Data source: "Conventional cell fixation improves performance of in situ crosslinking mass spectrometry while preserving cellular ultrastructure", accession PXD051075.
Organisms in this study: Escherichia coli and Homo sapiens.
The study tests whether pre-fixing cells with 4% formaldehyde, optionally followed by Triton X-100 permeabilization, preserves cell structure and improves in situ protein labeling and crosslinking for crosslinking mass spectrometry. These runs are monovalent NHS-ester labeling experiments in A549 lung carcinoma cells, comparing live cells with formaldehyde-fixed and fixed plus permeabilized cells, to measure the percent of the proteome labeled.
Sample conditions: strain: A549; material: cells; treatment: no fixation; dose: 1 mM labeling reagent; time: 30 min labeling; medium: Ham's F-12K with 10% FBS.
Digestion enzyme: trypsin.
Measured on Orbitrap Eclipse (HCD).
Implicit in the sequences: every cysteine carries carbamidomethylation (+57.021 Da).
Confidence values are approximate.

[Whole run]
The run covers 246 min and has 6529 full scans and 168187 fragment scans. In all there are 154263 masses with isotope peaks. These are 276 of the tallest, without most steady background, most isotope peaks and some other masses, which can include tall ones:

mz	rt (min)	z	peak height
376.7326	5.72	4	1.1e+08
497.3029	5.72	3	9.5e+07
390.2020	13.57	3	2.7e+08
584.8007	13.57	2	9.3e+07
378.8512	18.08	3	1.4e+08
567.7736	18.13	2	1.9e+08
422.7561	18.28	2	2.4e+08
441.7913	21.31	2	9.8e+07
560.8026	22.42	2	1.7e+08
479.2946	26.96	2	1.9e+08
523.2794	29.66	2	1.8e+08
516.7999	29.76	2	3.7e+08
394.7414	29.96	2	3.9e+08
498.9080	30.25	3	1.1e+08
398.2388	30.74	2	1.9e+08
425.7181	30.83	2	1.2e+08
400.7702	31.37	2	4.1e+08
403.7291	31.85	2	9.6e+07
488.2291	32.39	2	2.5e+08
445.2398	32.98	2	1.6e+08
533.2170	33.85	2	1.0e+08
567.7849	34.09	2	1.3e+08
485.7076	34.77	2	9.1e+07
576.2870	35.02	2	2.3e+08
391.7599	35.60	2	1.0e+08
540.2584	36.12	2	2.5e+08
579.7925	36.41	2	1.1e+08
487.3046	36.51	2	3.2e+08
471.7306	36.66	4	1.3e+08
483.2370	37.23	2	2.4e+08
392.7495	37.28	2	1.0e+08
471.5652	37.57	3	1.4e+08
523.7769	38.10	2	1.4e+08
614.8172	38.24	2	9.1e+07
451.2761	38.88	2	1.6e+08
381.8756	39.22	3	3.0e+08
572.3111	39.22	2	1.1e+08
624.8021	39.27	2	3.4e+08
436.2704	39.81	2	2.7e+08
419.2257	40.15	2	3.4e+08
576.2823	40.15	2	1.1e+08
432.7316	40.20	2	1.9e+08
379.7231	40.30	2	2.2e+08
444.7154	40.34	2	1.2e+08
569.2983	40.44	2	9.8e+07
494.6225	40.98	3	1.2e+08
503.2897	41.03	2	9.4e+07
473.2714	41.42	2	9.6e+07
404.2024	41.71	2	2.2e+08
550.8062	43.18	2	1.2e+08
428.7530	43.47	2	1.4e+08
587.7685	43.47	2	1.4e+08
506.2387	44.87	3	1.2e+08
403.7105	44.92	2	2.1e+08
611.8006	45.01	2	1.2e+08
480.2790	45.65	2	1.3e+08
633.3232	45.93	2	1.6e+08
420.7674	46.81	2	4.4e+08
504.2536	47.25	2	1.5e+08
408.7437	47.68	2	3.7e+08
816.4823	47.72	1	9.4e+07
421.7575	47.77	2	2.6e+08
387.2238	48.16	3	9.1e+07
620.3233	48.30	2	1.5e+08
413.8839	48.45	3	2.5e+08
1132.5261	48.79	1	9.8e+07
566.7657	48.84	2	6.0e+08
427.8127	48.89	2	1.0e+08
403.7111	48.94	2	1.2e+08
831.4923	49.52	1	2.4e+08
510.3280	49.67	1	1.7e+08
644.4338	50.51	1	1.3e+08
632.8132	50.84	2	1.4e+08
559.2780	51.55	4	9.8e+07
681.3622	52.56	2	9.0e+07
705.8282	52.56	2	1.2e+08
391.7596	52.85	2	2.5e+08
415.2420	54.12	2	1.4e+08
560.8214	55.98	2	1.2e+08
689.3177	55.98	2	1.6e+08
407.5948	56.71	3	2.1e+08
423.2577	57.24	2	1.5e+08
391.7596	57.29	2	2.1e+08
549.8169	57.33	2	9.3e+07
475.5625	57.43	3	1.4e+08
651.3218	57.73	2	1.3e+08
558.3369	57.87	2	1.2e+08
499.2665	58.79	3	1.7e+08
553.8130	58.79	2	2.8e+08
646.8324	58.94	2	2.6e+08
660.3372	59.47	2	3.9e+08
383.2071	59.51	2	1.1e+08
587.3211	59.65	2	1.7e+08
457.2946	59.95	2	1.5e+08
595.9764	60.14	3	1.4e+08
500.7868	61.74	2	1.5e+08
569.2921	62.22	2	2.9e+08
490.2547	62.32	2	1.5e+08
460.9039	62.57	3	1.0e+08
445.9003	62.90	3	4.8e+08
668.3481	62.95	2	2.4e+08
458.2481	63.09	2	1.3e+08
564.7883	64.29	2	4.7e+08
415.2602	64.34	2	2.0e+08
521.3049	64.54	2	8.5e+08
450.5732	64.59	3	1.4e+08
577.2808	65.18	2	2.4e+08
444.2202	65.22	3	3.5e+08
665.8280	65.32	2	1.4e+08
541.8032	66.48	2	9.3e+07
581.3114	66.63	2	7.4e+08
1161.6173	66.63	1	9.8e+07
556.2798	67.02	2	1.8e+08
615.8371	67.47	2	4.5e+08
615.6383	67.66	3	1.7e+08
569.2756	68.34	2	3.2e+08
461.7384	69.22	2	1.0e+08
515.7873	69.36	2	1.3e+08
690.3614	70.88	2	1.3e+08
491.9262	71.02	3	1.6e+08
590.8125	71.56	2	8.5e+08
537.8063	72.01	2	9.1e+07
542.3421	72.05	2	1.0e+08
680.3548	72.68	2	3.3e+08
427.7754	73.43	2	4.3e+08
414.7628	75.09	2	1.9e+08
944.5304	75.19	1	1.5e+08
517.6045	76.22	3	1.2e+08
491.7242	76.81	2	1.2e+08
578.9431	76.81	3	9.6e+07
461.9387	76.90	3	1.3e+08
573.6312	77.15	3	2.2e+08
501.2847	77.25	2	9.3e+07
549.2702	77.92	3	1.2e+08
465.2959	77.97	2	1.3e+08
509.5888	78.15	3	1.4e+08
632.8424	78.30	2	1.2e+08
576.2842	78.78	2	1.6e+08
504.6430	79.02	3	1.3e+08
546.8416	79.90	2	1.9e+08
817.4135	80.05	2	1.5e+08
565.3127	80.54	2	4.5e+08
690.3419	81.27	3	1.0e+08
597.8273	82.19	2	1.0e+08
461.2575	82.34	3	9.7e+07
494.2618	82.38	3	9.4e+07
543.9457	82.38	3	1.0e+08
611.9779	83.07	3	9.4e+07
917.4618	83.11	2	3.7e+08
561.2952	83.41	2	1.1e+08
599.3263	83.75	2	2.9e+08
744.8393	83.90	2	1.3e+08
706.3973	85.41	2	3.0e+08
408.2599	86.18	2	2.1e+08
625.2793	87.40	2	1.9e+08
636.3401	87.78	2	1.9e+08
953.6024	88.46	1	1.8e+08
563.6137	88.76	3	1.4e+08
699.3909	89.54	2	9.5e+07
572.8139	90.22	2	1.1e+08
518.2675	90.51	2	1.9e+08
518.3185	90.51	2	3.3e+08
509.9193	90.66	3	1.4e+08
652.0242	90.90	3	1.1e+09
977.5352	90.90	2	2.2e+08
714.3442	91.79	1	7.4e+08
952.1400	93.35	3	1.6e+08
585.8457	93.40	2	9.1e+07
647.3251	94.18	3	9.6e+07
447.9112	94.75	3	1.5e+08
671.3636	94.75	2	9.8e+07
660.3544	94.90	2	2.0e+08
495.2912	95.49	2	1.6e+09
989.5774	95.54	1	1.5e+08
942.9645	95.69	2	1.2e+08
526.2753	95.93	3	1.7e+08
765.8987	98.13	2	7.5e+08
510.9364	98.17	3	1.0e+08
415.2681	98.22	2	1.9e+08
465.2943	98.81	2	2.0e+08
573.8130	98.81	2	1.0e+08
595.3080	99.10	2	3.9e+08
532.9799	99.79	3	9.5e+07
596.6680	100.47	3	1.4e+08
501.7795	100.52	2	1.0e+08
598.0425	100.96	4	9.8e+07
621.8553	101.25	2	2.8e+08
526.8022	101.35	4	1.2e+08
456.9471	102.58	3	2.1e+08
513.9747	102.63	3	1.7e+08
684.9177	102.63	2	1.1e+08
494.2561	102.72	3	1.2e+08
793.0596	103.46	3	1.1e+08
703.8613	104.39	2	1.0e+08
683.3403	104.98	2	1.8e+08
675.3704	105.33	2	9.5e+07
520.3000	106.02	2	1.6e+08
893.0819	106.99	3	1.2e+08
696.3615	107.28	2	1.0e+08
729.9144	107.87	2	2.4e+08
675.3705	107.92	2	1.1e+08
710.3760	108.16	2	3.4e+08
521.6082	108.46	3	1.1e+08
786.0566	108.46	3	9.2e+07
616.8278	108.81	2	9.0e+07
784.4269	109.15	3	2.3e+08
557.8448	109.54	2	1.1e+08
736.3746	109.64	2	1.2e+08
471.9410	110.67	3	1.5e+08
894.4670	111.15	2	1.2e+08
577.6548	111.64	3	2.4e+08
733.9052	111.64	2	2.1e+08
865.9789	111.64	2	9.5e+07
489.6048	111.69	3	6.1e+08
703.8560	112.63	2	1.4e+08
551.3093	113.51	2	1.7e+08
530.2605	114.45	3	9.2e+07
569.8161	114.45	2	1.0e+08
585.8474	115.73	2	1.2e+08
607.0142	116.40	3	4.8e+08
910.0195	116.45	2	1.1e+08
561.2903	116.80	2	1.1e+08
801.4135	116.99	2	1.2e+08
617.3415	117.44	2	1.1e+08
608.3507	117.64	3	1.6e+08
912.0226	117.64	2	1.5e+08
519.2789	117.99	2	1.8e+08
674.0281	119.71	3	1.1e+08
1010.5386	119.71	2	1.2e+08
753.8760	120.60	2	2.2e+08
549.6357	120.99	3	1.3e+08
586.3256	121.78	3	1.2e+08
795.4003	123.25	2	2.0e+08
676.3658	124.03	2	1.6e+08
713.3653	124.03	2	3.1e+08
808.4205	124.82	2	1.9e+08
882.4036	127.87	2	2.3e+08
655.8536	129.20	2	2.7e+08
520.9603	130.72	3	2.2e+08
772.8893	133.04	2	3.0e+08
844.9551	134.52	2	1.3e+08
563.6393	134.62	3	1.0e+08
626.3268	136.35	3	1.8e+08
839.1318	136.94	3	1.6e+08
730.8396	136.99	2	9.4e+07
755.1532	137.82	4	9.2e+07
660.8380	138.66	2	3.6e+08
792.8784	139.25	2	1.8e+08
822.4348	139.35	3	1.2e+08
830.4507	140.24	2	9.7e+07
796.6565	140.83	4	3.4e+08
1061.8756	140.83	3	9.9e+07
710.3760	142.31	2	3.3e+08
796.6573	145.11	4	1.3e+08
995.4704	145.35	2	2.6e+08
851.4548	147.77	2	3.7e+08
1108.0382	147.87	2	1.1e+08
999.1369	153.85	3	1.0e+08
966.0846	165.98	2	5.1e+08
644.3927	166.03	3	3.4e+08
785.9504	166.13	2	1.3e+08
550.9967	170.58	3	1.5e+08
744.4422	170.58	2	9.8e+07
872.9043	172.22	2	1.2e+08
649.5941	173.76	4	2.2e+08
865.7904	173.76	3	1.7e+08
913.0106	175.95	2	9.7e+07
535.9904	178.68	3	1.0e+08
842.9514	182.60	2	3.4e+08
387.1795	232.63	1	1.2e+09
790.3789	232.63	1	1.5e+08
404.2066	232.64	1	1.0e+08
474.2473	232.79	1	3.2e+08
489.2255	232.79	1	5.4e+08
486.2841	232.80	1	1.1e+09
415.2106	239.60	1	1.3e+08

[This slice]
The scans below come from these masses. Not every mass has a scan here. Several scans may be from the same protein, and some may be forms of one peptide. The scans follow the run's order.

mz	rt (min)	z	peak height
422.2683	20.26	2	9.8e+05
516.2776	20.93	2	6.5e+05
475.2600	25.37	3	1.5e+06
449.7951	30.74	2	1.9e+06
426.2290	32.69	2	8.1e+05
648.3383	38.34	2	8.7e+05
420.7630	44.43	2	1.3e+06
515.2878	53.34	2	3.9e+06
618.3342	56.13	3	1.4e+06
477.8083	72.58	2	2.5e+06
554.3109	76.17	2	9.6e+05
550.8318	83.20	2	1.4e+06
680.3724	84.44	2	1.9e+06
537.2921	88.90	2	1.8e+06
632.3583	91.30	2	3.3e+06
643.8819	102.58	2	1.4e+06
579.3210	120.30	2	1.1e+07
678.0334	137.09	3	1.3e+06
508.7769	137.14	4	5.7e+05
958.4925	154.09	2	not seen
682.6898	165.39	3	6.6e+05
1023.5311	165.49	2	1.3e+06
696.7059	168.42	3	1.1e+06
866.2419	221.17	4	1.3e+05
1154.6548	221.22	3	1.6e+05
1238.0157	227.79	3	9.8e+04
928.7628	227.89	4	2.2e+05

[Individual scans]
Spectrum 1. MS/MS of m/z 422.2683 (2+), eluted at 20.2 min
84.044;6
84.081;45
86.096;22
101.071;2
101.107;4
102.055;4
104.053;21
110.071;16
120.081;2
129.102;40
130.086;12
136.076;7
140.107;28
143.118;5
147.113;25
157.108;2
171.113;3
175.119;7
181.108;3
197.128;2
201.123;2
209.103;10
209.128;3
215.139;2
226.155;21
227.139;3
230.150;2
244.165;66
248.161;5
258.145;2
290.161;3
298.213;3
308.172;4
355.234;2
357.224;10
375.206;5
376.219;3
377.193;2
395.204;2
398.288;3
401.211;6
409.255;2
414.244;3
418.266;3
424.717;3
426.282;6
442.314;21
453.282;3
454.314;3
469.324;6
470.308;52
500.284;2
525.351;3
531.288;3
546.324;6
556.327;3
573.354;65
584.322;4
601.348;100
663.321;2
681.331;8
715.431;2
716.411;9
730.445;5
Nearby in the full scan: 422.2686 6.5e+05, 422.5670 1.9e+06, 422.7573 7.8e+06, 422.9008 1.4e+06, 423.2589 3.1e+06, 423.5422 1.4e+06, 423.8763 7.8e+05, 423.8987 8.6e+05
Ion assignments: imm(Q-NH3) at 84.044, imm(K-NH3) at 84.081, imm(L/I) at 86.096, imm(Q) at 101.071, imm(K) at 101.107, y1-H2O+ at 129.102, y1-NH3+ at 130.086, y1+ at 147.113, y2-NH3+ at 258.145, b2+ at 298.213, y3+ at 376.219, y5+ at 546.324, y6+ at 730.445
Shortlist:
1. IK(+56.03)AVTQK, 35%
From: Spectrin alpha chain, non-erythrocytic 1 (SPTAN1, Q13813) (or a close relative), if the peptide is right

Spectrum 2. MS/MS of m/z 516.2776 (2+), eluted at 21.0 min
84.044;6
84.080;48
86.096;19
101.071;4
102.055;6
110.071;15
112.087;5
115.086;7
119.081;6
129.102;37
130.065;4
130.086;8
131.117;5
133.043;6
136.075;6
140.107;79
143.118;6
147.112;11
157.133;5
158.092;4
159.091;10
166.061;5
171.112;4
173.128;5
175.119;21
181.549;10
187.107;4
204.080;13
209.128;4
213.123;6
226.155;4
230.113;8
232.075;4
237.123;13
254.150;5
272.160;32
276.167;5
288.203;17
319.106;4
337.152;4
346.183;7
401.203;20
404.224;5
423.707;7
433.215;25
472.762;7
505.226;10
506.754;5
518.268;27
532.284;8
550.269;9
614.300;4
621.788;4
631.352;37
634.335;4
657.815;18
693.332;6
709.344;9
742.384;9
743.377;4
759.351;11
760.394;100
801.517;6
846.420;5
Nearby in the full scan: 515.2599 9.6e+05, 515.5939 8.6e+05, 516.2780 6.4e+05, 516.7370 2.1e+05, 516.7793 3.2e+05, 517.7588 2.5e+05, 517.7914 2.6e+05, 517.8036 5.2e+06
Ion assignments: imm(E-H2O) at 84.044, imm(L/I) at 86.096, imm(Q) at 101.071, imm(E) at 102.055, imm(R-NH3) at 112.087, y1-NH3+ at 158.092, y1+ at 175.119, b2-H2O+ at 254.150, b2+ at 272.160, y2+ at 276.167, b3+ at 401.203, y3+ at 404.224, y7++ at 472.762, y4+ at 518.268, y5+ at 631.352, y6-H2O+ at 742.384, y6+ at 760.394
Shortlist:
1. SK(+56.03)EINQTR, 90%
From: DNA repair protein RAD50 (RAD50, Q92878)

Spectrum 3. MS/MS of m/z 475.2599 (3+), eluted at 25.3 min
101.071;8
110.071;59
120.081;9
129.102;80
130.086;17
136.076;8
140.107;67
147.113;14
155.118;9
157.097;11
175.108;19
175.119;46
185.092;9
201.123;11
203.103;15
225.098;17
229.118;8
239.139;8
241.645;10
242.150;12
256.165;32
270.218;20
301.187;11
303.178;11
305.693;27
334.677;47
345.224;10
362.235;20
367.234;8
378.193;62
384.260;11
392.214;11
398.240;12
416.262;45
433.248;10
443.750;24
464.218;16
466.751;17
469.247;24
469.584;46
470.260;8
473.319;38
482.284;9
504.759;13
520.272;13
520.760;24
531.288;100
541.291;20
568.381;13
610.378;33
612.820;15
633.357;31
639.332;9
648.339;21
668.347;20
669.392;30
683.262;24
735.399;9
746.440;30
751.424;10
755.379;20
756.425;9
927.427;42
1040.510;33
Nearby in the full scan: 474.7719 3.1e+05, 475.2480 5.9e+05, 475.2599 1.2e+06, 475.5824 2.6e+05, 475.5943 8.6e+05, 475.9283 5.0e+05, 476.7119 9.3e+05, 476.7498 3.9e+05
Ion assignments: imm(Q) at 101.071, imm(H) at 110.071, y1+ at 175.119, int(DL-CO) at 201.123, int(SH) at 225.098, int(DL) at 229.118, int(LQ) at 242.150, int(AK(+56.03)) at 256.165, y2+ at 303.178, y5++ at 334.677, b3-NH3+ at 367.234, y6++ at 378.193, b3+ at 384.260, y3+ at 416.262, y8++ at 464.218, precursor-NH3+++ at 469.584, int(K(+56.03)LGD) at 470.260, b9++ at 504.759, y9++ at 520.760, y4+ at 531.288, y10++ at 612.820, y11-H2O++ at 639.332, y11++ at 648.339, y5+ at 668.347, b6+ at 669.392, y6+ at 755.379, b7+ at 756.425, y8+ at 927.427, y9+ at 1040.510
Shortlist:
1. KAK(+56.03)LGDSHDLQR, 85%
From: Spectrin alpha chain, non-erythrocytic 1 (SPTAN1, Q13813)

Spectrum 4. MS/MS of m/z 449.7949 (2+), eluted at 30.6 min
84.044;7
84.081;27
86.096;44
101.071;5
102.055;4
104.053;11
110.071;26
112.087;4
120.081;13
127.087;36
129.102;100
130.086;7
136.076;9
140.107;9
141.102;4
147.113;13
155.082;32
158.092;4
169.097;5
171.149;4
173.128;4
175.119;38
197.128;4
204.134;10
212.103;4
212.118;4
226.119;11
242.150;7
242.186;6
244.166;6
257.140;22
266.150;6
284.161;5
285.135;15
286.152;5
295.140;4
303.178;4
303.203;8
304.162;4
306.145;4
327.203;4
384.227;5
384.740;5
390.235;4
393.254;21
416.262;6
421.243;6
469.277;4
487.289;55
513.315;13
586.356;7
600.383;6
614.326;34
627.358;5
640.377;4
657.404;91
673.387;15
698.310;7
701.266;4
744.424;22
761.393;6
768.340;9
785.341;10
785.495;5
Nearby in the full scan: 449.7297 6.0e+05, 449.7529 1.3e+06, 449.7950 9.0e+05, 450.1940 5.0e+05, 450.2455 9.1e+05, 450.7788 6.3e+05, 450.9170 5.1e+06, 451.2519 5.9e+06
Ion assignments: imm(Q-NH3) at 84.044, imm(K-NH3) at 84.081, imm(L/I) at 86.096, imm(Q) at 101.071, imm(R-NH3) at 112.087, y1-NH3+ at 158.092, y1+ at 175.119, int(GLA) at 242.150, b2+ at 242.186, y2-NH3+ at 286.152, y2+ at 303.178, y7-NH3++ at 384.740, y7++ at 393.254, y3+ at 416.262, y5+ at 600.383, y6-NH3+ at 640.377, y6+ at 657.404, y7+ at 785.495
Shortlist:
1. LKGLALQR, 99%
From: Spectrin alpha chain, non-erythrocytic 1 (SPTAN1, Q13813)
Probable co-eluting peptide: GPASVPSVGK, 2+, precursor 449.75. Ions: y1+ at 147.113, b2+ at 155.082, y2+ at 204.134, b3+ at 226.119, y3+ at 303.203, y4+ at 390.235, y5+ at 487.289, y6+ at 586.356, y7+ at 673.387, y8+ at 744.424

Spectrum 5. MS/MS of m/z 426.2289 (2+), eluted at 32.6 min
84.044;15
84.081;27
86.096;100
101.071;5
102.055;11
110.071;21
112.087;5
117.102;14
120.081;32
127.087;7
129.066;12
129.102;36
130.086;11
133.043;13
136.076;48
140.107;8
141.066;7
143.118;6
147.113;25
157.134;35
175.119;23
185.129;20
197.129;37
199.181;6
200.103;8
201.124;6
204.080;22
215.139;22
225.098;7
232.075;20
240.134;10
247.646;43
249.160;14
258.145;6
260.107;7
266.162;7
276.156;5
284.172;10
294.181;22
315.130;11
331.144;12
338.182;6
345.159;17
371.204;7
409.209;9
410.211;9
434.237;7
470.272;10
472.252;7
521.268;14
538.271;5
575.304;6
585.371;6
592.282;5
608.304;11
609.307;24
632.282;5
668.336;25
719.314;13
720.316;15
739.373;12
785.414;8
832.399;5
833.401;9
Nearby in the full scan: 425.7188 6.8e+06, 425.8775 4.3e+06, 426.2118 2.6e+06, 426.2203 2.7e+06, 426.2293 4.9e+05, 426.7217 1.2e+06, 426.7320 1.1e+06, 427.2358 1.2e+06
Ion assignments: imm(E-H2O) at 84.044, imm(K-NH3) at 84.081, imm(L/I) at 86.096, imm(E) at 102.055, y1-H2O+ at 129.102, y1-NH3+ at 130.086, imm(Y) at 136.076, y1+ at 147.113, a2+ at 249.160, y2-H2O+ at 258.145, y2+ at 276.156, y5+ at 575.304
Shortlist:
1. YLEAVEK, 90%
From: RNA-binding protein RO60 (RO60, P10155)
Probable co-eluting peptide: VCALLSCTSHK, 3+, precursor 425.88. Ions: b2+ at 260.107, y2+ at 284.172, b3+ at 331.144, y3+ at 371.204, y4+ at 472.252, y5+ at 632.282, y6+ at 719.314, y7+ at 832.399

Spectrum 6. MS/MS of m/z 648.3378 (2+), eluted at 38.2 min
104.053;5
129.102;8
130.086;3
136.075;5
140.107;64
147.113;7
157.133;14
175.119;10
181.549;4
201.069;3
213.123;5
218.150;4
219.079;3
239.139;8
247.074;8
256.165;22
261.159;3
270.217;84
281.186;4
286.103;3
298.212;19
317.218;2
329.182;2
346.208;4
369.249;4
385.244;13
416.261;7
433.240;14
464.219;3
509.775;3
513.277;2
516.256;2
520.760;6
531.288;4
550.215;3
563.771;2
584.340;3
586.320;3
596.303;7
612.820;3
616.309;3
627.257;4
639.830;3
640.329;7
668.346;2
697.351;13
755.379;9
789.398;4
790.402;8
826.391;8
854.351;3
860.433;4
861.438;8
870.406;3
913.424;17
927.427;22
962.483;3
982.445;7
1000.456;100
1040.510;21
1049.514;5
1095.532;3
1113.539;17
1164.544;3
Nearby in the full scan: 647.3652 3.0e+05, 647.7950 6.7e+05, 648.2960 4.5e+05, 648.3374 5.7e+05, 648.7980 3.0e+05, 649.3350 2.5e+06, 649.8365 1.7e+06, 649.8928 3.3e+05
Against scan 3, this peptide measures about 128.10 Da lighter. Recurring here: scan 3's y4+, y5+, y6+, y8+, y8++, y9+, y9++ and y10++. Moved by the same mass: that scan's b3+ to 256.165 (b2+ here).
Ion assignments: y1+ at 175.119, b2-NH3+ at 239.139, b2+ at 256.165, b3+ at 369.249, y3+ at 416.261, y8++ at 464.219, y4-H2O+ at 513.277, y9++ at 520.760, y4+ at 531.288, y10++ at 612.820, precursor-NH3++ at 639.830, y5+ at 668.346, y6+ at 755.379, y7+ at 870.406, y8+ at 927.427, y9+ at 1040.510
Shortlist:
1. AK(+56.03)LGDSHDLQR, 90%
From: Spectrin alpha chain, non-erythrocytic 1 (SPTAN1, Q13813)

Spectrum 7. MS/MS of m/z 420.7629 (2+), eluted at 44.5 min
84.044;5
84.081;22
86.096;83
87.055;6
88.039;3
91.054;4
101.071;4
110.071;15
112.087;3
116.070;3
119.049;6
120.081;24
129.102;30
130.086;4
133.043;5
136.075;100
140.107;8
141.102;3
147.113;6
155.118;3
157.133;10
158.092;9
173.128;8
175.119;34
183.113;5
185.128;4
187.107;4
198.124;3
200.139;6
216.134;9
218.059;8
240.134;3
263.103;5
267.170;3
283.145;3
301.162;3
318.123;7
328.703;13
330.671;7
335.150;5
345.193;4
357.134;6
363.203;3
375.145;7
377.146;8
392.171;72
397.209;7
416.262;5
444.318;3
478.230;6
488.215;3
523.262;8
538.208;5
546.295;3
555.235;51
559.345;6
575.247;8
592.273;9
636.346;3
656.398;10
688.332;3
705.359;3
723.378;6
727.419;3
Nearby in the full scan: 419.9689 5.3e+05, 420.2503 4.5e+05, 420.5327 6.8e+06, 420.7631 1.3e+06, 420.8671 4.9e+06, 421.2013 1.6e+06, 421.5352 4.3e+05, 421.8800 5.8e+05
Ion assignments: imm(K-NH3) at 84.081, imm(L/I) at 86.096, imm(D) at 88.039, y1-H2O+ at 129.102, y1-NH3+ at 130.086, y1+ at 147.113, a2+ at 157.133, b2+ at 185.128, y5++ at 328.703, b4+ at 397.209, y3+ at 444.318, y4+ at 559.345, y5+ at 656.398
Shortlist:
1. LAPDK(+56.03)LK, 45%
From: DNA repair protein RAD50 (RAD50, Q92878), if the peptide is right

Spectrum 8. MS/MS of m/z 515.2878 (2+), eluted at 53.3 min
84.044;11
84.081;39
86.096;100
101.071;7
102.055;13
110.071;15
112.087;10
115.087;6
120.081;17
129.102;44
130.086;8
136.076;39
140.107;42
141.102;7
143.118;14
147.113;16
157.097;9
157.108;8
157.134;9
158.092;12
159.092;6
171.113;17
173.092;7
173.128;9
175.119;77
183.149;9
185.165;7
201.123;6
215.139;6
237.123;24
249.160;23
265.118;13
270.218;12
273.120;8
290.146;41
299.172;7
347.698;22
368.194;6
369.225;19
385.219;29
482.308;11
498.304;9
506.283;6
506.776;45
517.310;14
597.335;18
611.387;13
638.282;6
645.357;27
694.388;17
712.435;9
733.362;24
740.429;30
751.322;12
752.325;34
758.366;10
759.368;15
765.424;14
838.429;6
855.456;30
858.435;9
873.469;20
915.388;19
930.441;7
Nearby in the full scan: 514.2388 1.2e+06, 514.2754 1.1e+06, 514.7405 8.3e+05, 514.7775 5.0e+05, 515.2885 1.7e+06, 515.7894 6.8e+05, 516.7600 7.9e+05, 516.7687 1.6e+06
Ion assignments: imm(E-H2O) at 84.044, imm(K-NH3) at 84.081, imm(L/I) at 86.096, a1+ at 101.071, imm(E) at 102.055, imm(R-NH3) at 112.087, y1-H2O+ at 157.108, y1-NH3+ at 158.092, y1+ at 175.119, b3-NH3+ at 368.194, b3+ at 385.219, b4+ at 498.304, precursor-H2O++ at 506.283, precursor-NH3++ at 506.776, y5+ at 645.357, b7-NH3+ at 838.429, b7+ at 855.456
Shortlist:
1. QKQIDEIR, 75%
From: DNA repair protein RAD50 (RAD50, Q92878), if the peptide is right

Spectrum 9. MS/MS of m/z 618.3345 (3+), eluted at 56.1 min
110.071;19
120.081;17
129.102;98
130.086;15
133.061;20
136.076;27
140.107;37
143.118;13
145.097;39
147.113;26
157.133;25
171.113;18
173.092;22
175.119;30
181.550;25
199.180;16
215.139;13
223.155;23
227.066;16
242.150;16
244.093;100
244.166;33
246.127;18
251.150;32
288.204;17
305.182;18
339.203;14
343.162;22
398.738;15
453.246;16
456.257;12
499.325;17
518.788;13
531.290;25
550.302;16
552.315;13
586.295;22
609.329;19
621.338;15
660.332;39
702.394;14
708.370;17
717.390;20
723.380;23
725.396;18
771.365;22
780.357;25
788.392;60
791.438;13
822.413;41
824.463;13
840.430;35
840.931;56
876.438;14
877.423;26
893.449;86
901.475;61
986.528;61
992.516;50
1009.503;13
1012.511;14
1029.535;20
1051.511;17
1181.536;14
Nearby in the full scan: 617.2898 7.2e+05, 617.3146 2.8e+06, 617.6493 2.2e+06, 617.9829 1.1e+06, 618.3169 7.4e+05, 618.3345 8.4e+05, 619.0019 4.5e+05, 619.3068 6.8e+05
Ion assignments: y1+ at 175.119, y2+ at 288.204, y4+ at 531.290, y5+ at 660.332, b7-NH3+ at 708.370, b7+ at 725.396, y6-NH3+ at 771.365, y6+ at 788.392, b8+ at 824.463, y7+ at 901.475, y8-NH3+ at 1012.511, y8+ at 1029.535
Shortlist:
1. GSKPGK(+56.03)NVQLQENEIR, 70%
2. GSK(+56.03)PGKNVQLQENEIR, 20%
Positional isomers that this scan does not fully resolve.
From: Serine/threonine-protein phosphatase PP1-gamma catalytic subunit (PPP1CC, P36873)

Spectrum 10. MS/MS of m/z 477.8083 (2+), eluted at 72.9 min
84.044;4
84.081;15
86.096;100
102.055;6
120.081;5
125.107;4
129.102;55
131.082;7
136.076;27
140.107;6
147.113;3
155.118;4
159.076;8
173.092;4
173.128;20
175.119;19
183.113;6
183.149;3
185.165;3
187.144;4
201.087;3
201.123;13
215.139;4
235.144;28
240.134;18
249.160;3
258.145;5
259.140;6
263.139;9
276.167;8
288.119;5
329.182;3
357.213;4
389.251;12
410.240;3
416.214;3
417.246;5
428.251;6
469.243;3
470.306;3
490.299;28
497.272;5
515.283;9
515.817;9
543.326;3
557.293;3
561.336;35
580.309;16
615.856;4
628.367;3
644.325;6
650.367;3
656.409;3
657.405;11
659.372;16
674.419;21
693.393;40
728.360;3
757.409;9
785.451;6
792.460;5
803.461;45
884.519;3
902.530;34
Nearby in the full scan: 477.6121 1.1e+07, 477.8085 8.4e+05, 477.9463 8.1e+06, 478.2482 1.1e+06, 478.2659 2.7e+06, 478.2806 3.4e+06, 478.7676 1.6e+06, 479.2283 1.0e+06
Ion assignments: none
Shortlist: none found

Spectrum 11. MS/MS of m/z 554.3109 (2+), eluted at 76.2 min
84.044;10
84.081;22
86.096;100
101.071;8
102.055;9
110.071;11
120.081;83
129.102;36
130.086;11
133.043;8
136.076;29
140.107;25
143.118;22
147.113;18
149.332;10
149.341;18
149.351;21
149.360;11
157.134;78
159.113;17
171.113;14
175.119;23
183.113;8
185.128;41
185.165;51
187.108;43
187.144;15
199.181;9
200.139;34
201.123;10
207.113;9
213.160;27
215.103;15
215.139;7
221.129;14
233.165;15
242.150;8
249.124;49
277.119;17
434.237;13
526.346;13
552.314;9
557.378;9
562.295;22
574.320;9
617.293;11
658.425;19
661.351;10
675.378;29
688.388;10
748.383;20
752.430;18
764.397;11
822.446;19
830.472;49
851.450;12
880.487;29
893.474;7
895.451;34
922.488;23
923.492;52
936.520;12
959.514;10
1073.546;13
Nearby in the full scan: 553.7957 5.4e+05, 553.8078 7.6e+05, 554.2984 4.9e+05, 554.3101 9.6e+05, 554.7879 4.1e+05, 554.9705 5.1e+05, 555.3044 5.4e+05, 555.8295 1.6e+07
Ion assignments: imm(Q-NH3) at 84.044, imm(L/I) at 86.096, imm(Q) at 101.071, imm(F) at 120.081, a2+ at 157.134, y1+ at 175.119, b2+ at 185.128, y4+ at 434.237, y5+ at 562.295, y6+ at 675.378, y7+ at 822.446, y8+ at 923.492
Shortlist:
1. AITFLQSATR, 90%
From: Replication factor C subunit 4 (RFC4, P35249)
Probable co-eluting peptide: FEGDTGLIVR, 2+, precursor 553.80. Ions: b2+ at 277.119, y5+ at 557.378, y6+ at 658.425, y8+ at 830.472, y9+ at 959.514

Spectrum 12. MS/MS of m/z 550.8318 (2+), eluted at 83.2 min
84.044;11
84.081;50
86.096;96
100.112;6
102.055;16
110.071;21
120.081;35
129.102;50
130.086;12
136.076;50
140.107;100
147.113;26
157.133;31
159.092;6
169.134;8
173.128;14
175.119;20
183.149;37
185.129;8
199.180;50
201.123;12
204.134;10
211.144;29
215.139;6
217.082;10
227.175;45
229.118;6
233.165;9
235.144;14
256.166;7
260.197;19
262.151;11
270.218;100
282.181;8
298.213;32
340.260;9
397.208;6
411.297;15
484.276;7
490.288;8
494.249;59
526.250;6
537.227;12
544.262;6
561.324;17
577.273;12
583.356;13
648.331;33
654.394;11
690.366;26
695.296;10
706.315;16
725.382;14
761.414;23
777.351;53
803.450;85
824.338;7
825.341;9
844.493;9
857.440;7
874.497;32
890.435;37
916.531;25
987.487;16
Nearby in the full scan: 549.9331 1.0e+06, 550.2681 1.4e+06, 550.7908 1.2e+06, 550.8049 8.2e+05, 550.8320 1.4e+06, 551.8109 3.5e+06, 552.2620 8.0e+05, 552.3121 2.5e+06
Ion assignments: imm(E-H2O) at 84.044, imm(K-NH3) at 84.081, imm(L/I) at 86.096, imm(E) at 102.055, y1-H2O+ at 129.102, y1-NH3+ at 130.086, y1+ at 147.113, a1+ at 157.133, y2+ at 260.197, a2+ at 270.218, b2+ at 298.213, b3+ at 411.297, y4+ at 490.288, y5+ at 561.324, y6+ at 690.366, y7+ at 803.450, y8+ at 916.531
Shortlist:
1. K(+56.03)LLEATELK, 90%
From: Spectrin alpha chain, non-erythrocytic 1 (SPTAN1, Q13813)

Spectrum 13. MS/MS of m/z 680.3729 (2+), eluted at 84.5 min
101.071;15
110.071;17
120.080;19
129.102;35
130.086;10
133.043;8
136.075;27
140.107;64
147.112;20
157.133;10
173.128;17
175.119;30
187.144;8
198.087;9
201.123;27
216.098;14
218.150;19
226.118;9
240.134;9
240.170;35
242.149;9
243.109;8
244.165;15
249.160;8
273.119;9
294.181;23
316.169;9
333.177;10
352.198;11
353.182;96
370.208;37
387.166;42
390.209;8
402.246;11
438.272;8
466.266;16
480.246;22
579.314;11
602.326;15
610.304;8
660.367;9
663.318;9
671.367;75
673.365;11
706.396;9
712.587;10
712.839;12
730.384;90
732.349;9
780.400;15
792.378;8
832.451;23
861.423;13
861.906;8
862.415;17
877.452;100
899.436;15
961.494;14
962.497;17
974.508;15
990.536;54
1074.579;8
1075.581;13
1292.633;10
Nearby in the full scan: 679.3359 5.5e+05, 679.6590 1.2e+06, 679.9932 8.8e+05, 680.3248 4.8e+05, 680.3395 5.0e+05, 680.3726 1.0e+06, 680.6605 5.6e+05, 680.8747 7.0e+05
Ion assignments: a1+ at 101.071, imm(F) at 120.080, y1+ at 175.119, int(GK(+56.03)) at 242.149, b3-H2O+ at 352.198, b3-NH3+ at 353.182, b3+ at 370.208, y3+ at 402.246, b4-NH3+ at 466.266, y10-NH3++ at 579.314, y5+ at 602.326, precursor-H2O++ at 671.367, y6+ at 673.365, y7+ at 730.384, y8+ at 877.452, y9+ at 990.536
Shortlist:
1. QGK(+56.03)LFGAAEVQR, 90%
From: Spectrin alpha chain, non-erythrocytic 1 (SPTAN1, Q13813)

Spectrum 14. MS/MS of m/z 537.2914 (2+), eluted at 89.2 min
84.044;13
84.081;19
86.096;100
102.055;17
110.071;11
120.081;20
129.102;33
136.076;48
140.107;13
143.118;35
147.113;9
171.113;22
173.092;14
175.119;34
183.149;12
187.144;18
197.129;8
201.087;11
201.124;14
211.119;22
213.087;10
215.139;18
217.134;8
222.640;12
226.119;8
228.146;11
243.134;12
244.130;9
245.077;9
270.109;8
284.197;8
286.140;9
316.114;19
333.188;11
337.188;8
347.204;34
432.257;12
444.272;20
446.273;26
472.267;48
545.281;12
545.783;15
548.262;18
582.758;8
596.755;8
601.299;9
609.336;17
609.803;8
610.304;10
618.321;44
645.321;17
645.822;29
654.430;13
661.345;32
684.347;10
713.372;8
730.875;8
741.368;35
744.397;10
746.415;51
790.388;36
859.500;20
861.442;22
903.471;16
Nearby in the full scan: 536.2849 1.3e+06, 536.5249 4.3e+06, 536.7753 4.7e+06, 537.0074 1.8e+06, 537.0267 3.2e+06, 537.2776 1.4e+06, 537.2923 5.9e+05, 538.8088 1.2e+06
Ion assignments: imm(E-H2O) at 84.044, imm(L/I) at 86.096, imm(E) at 102.055, a2+ at 143.118, b2+ at 171.113, y1+ at 175.119, b3+ at 284.197, y4+ at 548.262, y5+ at 661.345, y6+ at 790.388, y7+ at 903.471
Shortlist:
1. GLLELNQMR, 99%
From: Trans-3-hydroxy-L-proline dehydratase (L3HYPDH, Q96EM0)
Probable co-eluting peptide: ARPFPDGLAEDIDKGEVSAR, 4+, precursor 536.52. Ions: b2+ at 228.146, y3+ at 333.188, y4+ at 432.257, b4+ at 472.267, y6+ at 618.321, b6+ at 684.347, b7+ at 741.368, y7+ at 746.415, y8+ at 861.442

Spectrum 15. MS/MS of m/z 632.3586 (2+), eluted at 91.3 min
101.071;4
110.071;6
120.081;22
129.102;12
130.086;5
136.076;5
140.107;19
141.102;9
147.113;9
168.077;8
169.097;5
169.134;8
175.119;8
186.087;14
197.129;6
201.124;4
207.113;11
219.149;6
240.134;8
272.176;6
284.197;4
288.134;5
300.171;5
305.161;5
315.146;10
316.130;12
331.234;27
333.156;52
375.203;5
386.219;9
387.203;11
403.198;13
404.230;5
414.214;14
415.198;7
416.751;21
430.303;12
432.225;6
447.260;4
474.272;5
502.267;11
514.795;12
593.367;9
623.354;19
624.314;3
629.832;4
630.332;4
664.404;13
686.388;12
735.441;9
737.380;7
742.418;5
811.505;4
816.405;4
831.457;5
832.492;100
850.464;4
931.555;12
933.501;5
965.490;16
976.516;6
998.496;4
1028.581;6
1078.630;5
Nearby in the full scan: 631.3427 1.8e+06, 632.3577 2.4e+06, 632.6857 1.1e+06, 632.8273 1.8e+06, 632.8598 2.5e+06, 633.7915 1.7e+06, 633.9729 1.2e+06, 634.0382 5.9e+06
Ion assignments: a1+ at 101.071, imm(F) at 120.081, y1-H2O+ at 129.102, y1-NH3+ at 130.086, imm(Y) at 136.076, int(PA-CO) at 141.102, y1+ at 147.113, b2-H2O+ at 168.077, int(PA) at 169.097, int(VP-CO) at 169.134, b2+ at 186.087, int(VP) at 197.129, int(PAA) at 240.134, int(VK(+56.03)) at 284.197, a3+ at 305.161, b3-H2O+ at 315.146, b3-NH3+ at 316.130, y2+ at 331.234, b3+ at 333.156, int(PAAY) at 403.198, a4+ at 404.230, b4-H2O+ at 414.214, b4-NH3+ at 415.198, y7++ at 416.751, y3+ at 430.303, b4+ at 432.225, int(YVK(+56.03)) at 447.260, int(PAAYV) at 502.267, y4+ at 593.367, precursor-H2O++ at 623.354, y5+ at 664.404, int(PAAYVK(+56.03)) at 686.388, y6+ at 735.441, b8-H2O+ at 816.405, y7+ at 832.492, y8+ at 931.555, y9+ at 1078.630
Shortlist:
1. QGFVPAAYVK(+56.03)K, 90%
From: Spectrin alpha chain, non-erythrocytic 1 (SPTAN1, Q13813)

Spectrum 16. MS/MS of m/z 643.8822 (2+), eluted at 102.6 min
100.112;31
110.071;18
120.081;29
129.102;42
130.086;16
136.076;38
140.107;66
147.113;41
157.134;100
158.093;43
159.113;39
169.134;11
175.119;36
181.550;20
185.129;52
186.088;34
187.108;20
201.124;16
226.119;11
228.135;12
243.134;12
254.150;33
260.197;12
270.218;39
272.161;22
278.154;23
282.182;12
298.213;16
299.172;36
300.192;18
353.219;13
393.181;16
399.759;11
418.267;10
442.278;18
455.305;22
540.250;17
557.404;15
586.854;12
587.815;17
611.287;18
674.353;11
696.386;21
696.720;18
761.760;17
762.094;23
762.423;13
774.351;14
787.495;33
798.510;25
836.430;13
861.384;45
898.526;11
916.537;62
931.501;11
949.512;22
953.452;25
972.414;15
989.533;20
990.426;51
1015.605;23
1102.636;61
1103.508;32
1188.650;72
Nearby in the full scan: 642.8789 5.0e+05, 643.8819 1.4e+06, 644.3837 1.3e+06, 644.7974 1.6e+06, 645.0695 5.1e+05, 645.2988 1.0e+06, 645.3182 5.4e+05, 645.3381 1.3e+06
Ion assignments: y1-H2O+ at 129.102, y1-NH3+ at 130.086, y1+ at 147.113, a2+ at 157.134, b2+ at 185.129, b3-H2O+ at 254.150, y2+ at 260.197, b3+ at 272.161, int(LSV-H2O) at 282.182, int(LSV) at 300.192, b4-H2O+ at 353.219, y4+ at 557.404, y6+ at 787.495, y7-H2O+ at 898.526, y7+ at 916.537, y8+ at 1015.605, y9+ at 1102.636
Shortlist:
1. ALSVETEK(+56.03)LLK, 90%
From: RNA-binding protein RO60 (RO60, P10155)

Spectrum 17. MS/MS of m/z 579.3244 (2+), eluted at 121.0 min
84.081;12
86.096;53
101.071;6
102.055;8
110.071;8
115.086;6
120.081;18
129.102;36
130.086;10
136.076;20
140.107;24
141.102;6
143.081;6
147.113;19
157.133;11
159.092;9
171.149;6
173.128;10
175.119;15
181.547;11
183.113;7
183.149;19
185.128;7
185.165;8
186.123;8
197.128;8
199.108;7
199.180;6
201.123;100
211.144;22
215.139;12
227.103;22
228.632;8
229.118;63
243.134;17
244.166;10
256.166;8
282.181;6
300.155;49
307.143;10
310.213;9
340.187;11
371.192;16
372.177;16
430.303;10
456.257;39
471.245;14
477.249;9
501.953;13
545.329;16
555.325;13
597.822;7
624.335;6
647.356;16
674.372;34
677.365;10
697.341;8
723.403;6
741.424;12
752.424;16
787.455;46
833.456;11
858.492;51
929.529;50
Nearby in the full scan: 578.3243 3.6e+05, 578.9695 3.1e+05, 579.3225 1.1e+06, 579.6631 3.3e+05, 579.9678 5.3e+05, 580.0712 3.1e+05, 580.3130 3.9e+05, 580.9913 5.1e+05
Ion assignments: imm(K-NH3) at 84.081, imm(L/I) at 86.096, imm(E) at 102.055, int(AA-CO) at 115.086, y1-H2O+ at 129.102, y1-NH3+ at 130.086, int(AA) at 143.081, y1+ at 147.113, int(LA-CO) at 157.133, int(LA) at 185.128, a2+ at 201.123, int(LE-CO) at 215.139, b2+ at 229.118, int(LE) at 243.134, int(LAA) at 256.166, b3+ at 300.155, b4+ at 371.192, y3+ at 430.303, y4+ at 545.329, y5+ at 674.372, y6+ at 787.455, y7+ at 858.492, y8+ at 929.529
Shortlist:
1. DLAALEDK(+56.03)VK, 90%
From: Spectrin alpha chain, non-erythrocytic 1 (SPTAN1, Q13813)

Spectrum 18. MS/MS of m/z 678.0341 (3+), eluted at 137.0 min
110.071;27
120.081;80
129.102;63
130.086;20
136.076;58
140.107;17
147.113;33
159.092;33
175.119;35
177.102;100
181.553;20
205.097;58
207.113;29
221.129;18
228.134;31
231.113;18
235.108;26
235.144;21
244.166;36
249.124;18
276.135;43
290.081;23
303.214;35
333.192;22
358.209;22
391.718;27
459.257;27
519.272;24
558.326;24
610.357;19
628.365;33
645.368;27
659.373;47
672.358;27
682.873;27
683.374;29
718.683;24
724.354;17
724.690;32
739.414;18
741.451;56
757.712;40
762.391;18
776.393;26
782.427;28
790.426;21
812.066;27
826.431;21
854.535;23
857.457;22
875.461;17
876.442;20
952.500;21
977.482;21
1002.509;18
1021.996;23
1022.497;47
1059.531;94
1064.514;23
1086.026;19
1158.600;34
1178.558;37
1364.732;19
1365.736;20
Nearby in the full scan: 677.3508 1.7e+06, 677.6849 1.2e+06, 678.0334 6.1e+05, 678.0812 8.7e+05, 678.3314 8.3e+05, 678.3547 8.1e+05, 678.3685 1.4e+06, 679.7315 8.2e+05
Ion assignments: y1-H2O+ at 129.102, y1-NH3+ at 130.086, y1+ at 147.113, imm(W) at 159.092, y2+ at 333.192, y3+ at 519.272, b6-H2O+ at 610.357, b6+ at 628.365, precursor-NH3+++ at 672.358, b7+ at 741.451, y5+ at 762.391, b8+ at 854.535, y6+ at 876.442, y16++ at 952.500, y7+ at 977.482, y8+ at 1064.514, y9+ at 1178.558
Shortlist:
1. KGDILTLLNSTNKDWWK, 99%
From: Spectrin alpha chain, non-erythrocytic 1 (SPTAN1, Q13813)

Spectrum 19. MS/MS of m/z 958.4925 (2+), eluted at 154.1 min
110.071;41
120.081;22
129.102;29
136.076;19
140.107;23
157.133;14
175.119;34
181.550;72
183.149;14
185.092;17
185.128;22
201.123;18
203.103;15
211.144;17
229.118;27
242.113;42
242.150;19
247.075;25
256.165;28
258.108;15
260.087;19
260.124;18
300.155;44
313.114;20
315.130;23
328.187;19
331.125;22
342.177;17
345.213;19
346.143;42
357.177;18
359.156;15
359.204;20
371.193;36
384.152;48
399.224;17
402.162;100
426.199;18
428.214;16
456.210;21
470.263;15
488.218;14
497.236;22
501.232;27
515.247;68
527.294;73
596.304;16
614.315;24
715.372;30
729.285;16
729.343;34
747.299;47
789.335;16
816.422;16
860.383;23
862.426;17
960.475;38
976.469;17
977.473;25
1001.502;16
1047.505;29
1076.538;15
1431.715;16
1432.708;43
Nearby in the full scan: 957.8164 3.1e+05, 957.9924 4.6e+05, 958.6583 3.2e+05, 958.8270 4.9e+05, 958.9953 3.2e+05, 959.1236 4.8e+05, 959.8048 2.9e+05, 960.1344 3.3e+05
Ion assignments: y1+ at 175.119, a2+ at 201.123, b2+ at 229.118, b3+ at 300.155, b4+ at 371.193, b9++ at 470.263, y8+ at 862.426, y9+ at 976.469, y9+ isotope at 977.473, y13+ at 1431.715, y13+ isotope at 1432.708
Shortlist:
1. DLAALGDK(+56.03)VNSLGETAER at M+1, 40%
From: Spectrin alpha chain, non-erythrocytic 1 (SPTAN1, Q13813), if the peptide is right

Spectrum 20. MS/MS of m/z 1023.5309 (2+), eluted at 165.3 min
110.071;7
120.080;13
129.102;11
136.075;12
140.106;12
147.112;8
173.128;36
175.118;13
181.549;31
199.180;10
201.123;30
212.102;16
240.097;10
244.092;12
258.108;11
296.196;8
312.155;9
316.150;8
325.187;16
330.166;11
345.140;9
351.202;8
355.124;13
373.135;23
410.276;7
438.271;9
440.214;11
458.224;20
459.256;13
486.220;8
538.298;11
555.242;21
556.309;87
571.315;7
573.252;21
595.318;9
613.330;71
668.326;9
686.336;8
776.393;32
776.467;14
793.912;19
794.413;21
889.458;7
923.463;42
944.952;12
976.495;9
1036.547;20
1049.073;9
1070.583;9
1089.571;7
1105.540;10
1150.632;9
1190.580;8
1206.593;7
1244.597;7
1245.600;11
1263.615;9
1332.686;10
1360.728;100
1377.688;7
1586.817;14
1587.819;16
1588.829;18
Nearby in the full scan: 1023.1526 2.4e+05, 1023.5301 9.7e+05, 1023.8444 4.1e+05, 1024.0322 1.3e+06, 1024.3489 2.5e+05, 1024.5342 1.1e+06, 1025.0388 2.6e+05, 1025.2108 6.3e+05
Ion assignments: imm(F) at 120.080, y1-H2O+ at 129.102, imm(Y) at 136.075, y1+ at 147.112, a2+ at 173.128, b2+ at 201.123, int(PN) at 212.102, int(EGA-H2O) at 240.097, int(GAD) at 244.092, int(EGA) at 258.108, b3-H2O+ at 312.155, int(LPN) at 325.187, b3+ at 330.166, int(EGAD) at 373.135, int(LPNL) at 438.271, b5-H2O+ at 440.214, b5+ at 458.224, y5+ at 459.256, y6-H2O+ at 538.298, b6-H2O+ at 555.242, y6+ at 556.309, b6+ at 573.252, y7-H2O+ at 595.318, y7+ at 613.330, b7-H2O+ at 668.326, b7+ at 686.336, y8+ at 776.393, y9+ at 923.463, y10+ at 1036.547, y13+ at 1360.728, b15+ at 1587.819, y15+ at 1588.829
Shortlist:
1. SLEGADLPNLLFYGPPGTGK, 99%
From: Replication factor C subunit 4 (RFC4, P35249)

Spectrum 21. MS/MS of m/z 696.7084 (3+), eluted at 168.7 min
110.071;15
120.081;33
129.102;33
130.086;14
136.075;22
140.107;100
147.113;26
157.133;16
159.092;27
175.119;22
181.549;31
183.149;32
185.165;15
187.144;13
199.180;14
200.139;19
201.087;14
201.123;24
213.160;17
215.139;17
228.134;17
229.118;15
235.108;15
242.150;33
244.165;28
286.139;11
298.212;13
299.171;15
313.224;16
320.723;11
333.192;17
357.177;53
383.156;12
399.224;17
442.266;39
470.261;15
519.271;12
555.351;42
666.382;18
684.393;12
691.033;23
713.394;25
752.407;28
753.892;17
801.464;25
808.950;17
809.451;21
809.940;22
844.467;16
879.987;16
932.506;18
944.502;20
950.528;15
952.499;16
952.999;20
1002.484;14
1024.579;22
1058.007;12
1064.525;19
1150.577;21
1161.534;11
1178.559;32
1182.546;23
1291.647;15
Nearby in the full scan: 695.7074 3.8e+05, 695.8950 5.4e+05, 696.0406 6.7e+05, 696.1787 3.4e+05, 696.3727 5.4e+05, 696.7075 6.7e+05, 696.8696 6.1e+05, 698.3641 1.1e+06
Against scan 18, this peptide measures about 56.02 Da heavier. Recurring here: that scan's y1+, y2+, y3+, y8+, y9+ and y16++. Moved by the same mass: that scan's b6+ to 684.393.
Ion assignments: y1-H2O+ at 129.102, y1-NH3+ at 130.086, y1+ at 147.113, a1+ at 157.133, imm(W) at 159.092, b2+ at 242.150, int(GDI) at 286.139, y2+ at 333.192, b3+ at 357.177, int(GDIL) at 399.224, a4+ at 442.266, b4+ at 470.261, y3+ at 519.271, b6-H2O+ at 666.382, b6+ at 684.393, precursor-NH3+++ at 691.033, y13++ at 809.940, y16++ at 952.499, y16++ isotope at 952.999, y8+ at 1064.525, y9-NH3+ at 1161.534, y9+ at 1178.559, y10+ at 1291.647
Shortlist:
1. K(+56.03)GDILTLLNSTNKDWWK, 90%
From: Spectrin alpha chain, non-erythrocytic 1 (SPTAN1, Q13813)

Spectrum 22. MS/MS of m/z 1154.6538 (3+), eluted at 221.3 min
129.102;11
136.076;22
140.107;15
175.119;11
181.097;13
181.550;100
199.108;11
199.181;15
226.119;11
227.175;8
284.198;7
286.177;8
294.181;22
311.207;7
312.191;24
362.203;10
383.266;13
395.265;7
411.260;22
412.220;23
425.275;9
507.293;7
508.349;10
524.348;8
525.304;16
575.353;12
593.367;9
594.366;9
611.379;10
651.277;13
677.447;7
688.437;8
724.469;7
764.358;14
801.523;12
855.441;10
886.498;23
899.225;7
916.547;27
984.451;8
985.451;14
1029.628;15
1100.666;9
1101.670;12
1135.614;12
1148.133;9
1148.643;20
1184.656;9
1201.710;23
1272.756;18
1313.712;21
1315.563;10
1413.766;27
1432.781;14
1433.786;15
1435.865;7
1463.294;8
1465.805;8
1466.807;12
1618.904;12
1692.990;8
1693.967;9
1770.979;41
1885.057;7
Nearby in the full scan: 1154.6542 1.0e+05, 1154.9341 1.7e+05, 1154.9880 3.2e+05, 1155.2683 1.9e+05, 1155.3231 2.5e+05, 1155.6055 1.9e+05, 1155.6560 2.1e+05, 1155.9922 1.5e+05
Ion assignments: y1+ at 175.119, a2+ at 199.181, int(PAG) at 226.119, b2+ at 227.175, int(TAI) at 286.177, int(IPT-H2O) at 294.181, int(IPT) at 312.191, int(PTLV) at 411.260, int(PADK) at 412.220, b4+ at 425.275, int(PADKI) at 525.304, y5+ at 575.353, int(PTLVSI) at 611.379, y6+ at 688.437, b7+ at 724.469, y7+ at 801.523, b17-NH3++ at 886.498, y8+ at 916.547, y9+ at 1029.628, y10+ at 1100.666, y10+ isotope at 1101.670, y22++ at 1148.133, precursor-H2O+++ at 1148.643, y11+ at 1201.710, y12+ at 1272.756, y13+ at 1432.781, b14-NH3+ at 1433.786, y17+ at 1770.979
Shortlist:
1. LIPTLVSIMQAPADKIPAGLCATAIDILTTVVR, 90%
From: Importin-9 (IPO9, Q96P70)

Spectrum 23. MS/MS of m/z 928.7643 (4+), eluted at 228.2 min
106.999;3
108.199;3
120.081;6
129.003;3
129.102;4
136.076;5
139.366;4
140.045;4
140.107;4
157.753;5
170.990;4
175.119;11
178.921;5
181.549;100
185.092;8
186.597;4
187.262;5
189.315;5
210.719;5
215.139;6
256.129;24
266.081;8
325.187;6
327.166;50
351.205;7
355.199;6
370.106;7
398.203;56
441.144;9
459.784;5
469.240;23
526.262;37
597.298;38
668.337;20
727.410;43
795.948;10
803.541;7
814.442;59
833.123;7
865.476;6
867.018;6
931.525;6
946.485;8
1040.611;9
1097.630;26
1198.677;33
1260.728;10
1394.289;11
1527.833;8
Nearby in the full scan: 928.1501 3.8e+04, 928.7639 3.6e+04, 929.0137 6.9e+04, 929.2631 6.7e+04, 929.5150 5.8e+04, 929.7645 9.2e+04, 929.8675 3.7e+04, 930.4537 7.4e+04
Ion assignments: y1+ at 175.119, b2+ at 185.092, int(TL) at 215.139, b3+ at 256.129, int(PVQ) at 325.187, b4+ at 327.166, int(PGPV) at 351.205, y6-H2O++ at 355.199, b5+ at 398.203, b6+ at 469.240, b7+ at 526.262, b8+ at 597.298, b9+ at 668.337, y6+ at 727.410, y7+ at 814.442, y9+ at 1040.611, y10+ at 1097.630, y11+ at 1198.677, y27++ at 1394.289, y14+ at 1527.833
Shortlist:
1. (+42.01)-AAAAAAGAASGLPGPVAQGLKEALVDTLTGILSPVQEVR, 90%
From: Importin-9 (IPO9, Q96P70)

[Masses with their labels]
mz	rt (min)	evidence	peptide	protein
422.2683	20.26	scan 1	IK(+56.03)AVTQK (only a guess)	SPTAN1 (or a close relative), if the peptide is right
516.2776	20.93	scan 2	SK(+56.03)EINQTR	RAD50
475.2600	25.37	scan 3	KAK(+56.03)LGDSHDLQR	SPTAN1
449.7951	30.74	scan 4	LKGLALQR	SPTAN1
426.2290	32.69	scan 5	YLEAVEK	RO60
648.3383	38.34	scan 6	AK(+56.03)LGDSHDLQR	SPTAN1
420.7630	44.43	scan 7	LAPDK(+56.03)LK (only a guess)	RAD50, if the peptide is right
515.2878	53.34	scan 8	QKQIDEIR (uncertain)	RAD50, if the peptide is right
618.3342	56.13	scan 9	GSKPGK(+56.03)NVQLQENEIR (site uncertain)	PPP1CC
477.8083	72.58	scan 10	unassigned	-
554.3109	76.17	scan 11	AITFLQSATR	RFC4
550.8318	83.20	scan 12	K(+56.03)LLEATELK	SPTAN1
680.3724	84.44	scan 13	QGK(+56.03)LFGAAEVQR	SPTAN1
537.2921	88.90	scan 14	GLLELNQMR	L3HYPDH
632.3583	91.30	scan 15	QGFVPAAYVK(+56.03)K	SPTAN1
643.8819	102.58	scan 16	ALSVETEK(+56.03)LLK	RO60
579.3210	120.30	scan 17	DLAALEDK(+56.03)VK	SPTAN1
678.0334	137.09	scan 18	KGDILTLLNSTNKDWWK	SPTAN1
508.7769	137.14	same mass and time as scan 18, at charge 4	KGDILTLLNSTNKDWWK	SPTAN1
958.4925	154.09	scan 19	DLAALGDK(+56.03)VNSLGETAER at M+1 (only a guess)	SPTAN1, if the peptide is right
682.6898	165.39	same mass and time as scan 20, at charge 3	SLEGADLPNLLFYGPPGTGK	RFC4
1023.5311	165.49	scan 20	SLEGADLPNLLFYGPPGTGK	RFC4
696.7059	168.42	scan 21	K(+56.03)GDILTLLNSTNKDWWK	SPTAN1
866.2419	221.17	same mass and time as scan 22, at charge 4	LIPTLVSIMQAPADKIPAGLCATAIDILTTVVR	IPO9
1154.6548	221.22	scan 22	LIPTLVSIMQAPADKIPAGLCATAIDILTTVVR	IPO9
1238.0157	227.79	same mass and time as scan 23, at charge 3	(+42.01)-AAAAAAGAASGLPGPVAQGLKEALVDTLTGILSPVQEVR	IPO9
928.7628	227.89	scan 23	(+42.01)-AAAAAAGAASGLPGPVAQGLKEALVDTLTGILSPVQEVR	IPO9

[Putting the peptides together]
- Scans 3, 4, 6, 12, 13, 15, 17, 18 and 21: 8 peptides of Spectrin alpha chain, non-erythrocytic 1 (SPTAN1, Q13813). These scans cover residues 240-259, 303-312, 662-670, 990-1006, 1013-1023 and 1332-1343 of its 2472 residues. Scans 1 and 19 may belong here too.
- Scans 5 and 16: 2 peptides of RNA-binding protein RO60 (RO60, P10155). These scans cover residues 217-234 of its 538 residues.
- Scans 11 and 20: 2 peptides of Replication factor C subunit 4 (RFC4, P35249). These scans cover residues 65-84 and 241-250 of its 363 residues.
- Scans 22 and 23: 2 peptides of Importin-9 (IPO9, Q96P70). These scans cover residues 2-40 and 647-679 of its 1041 residues.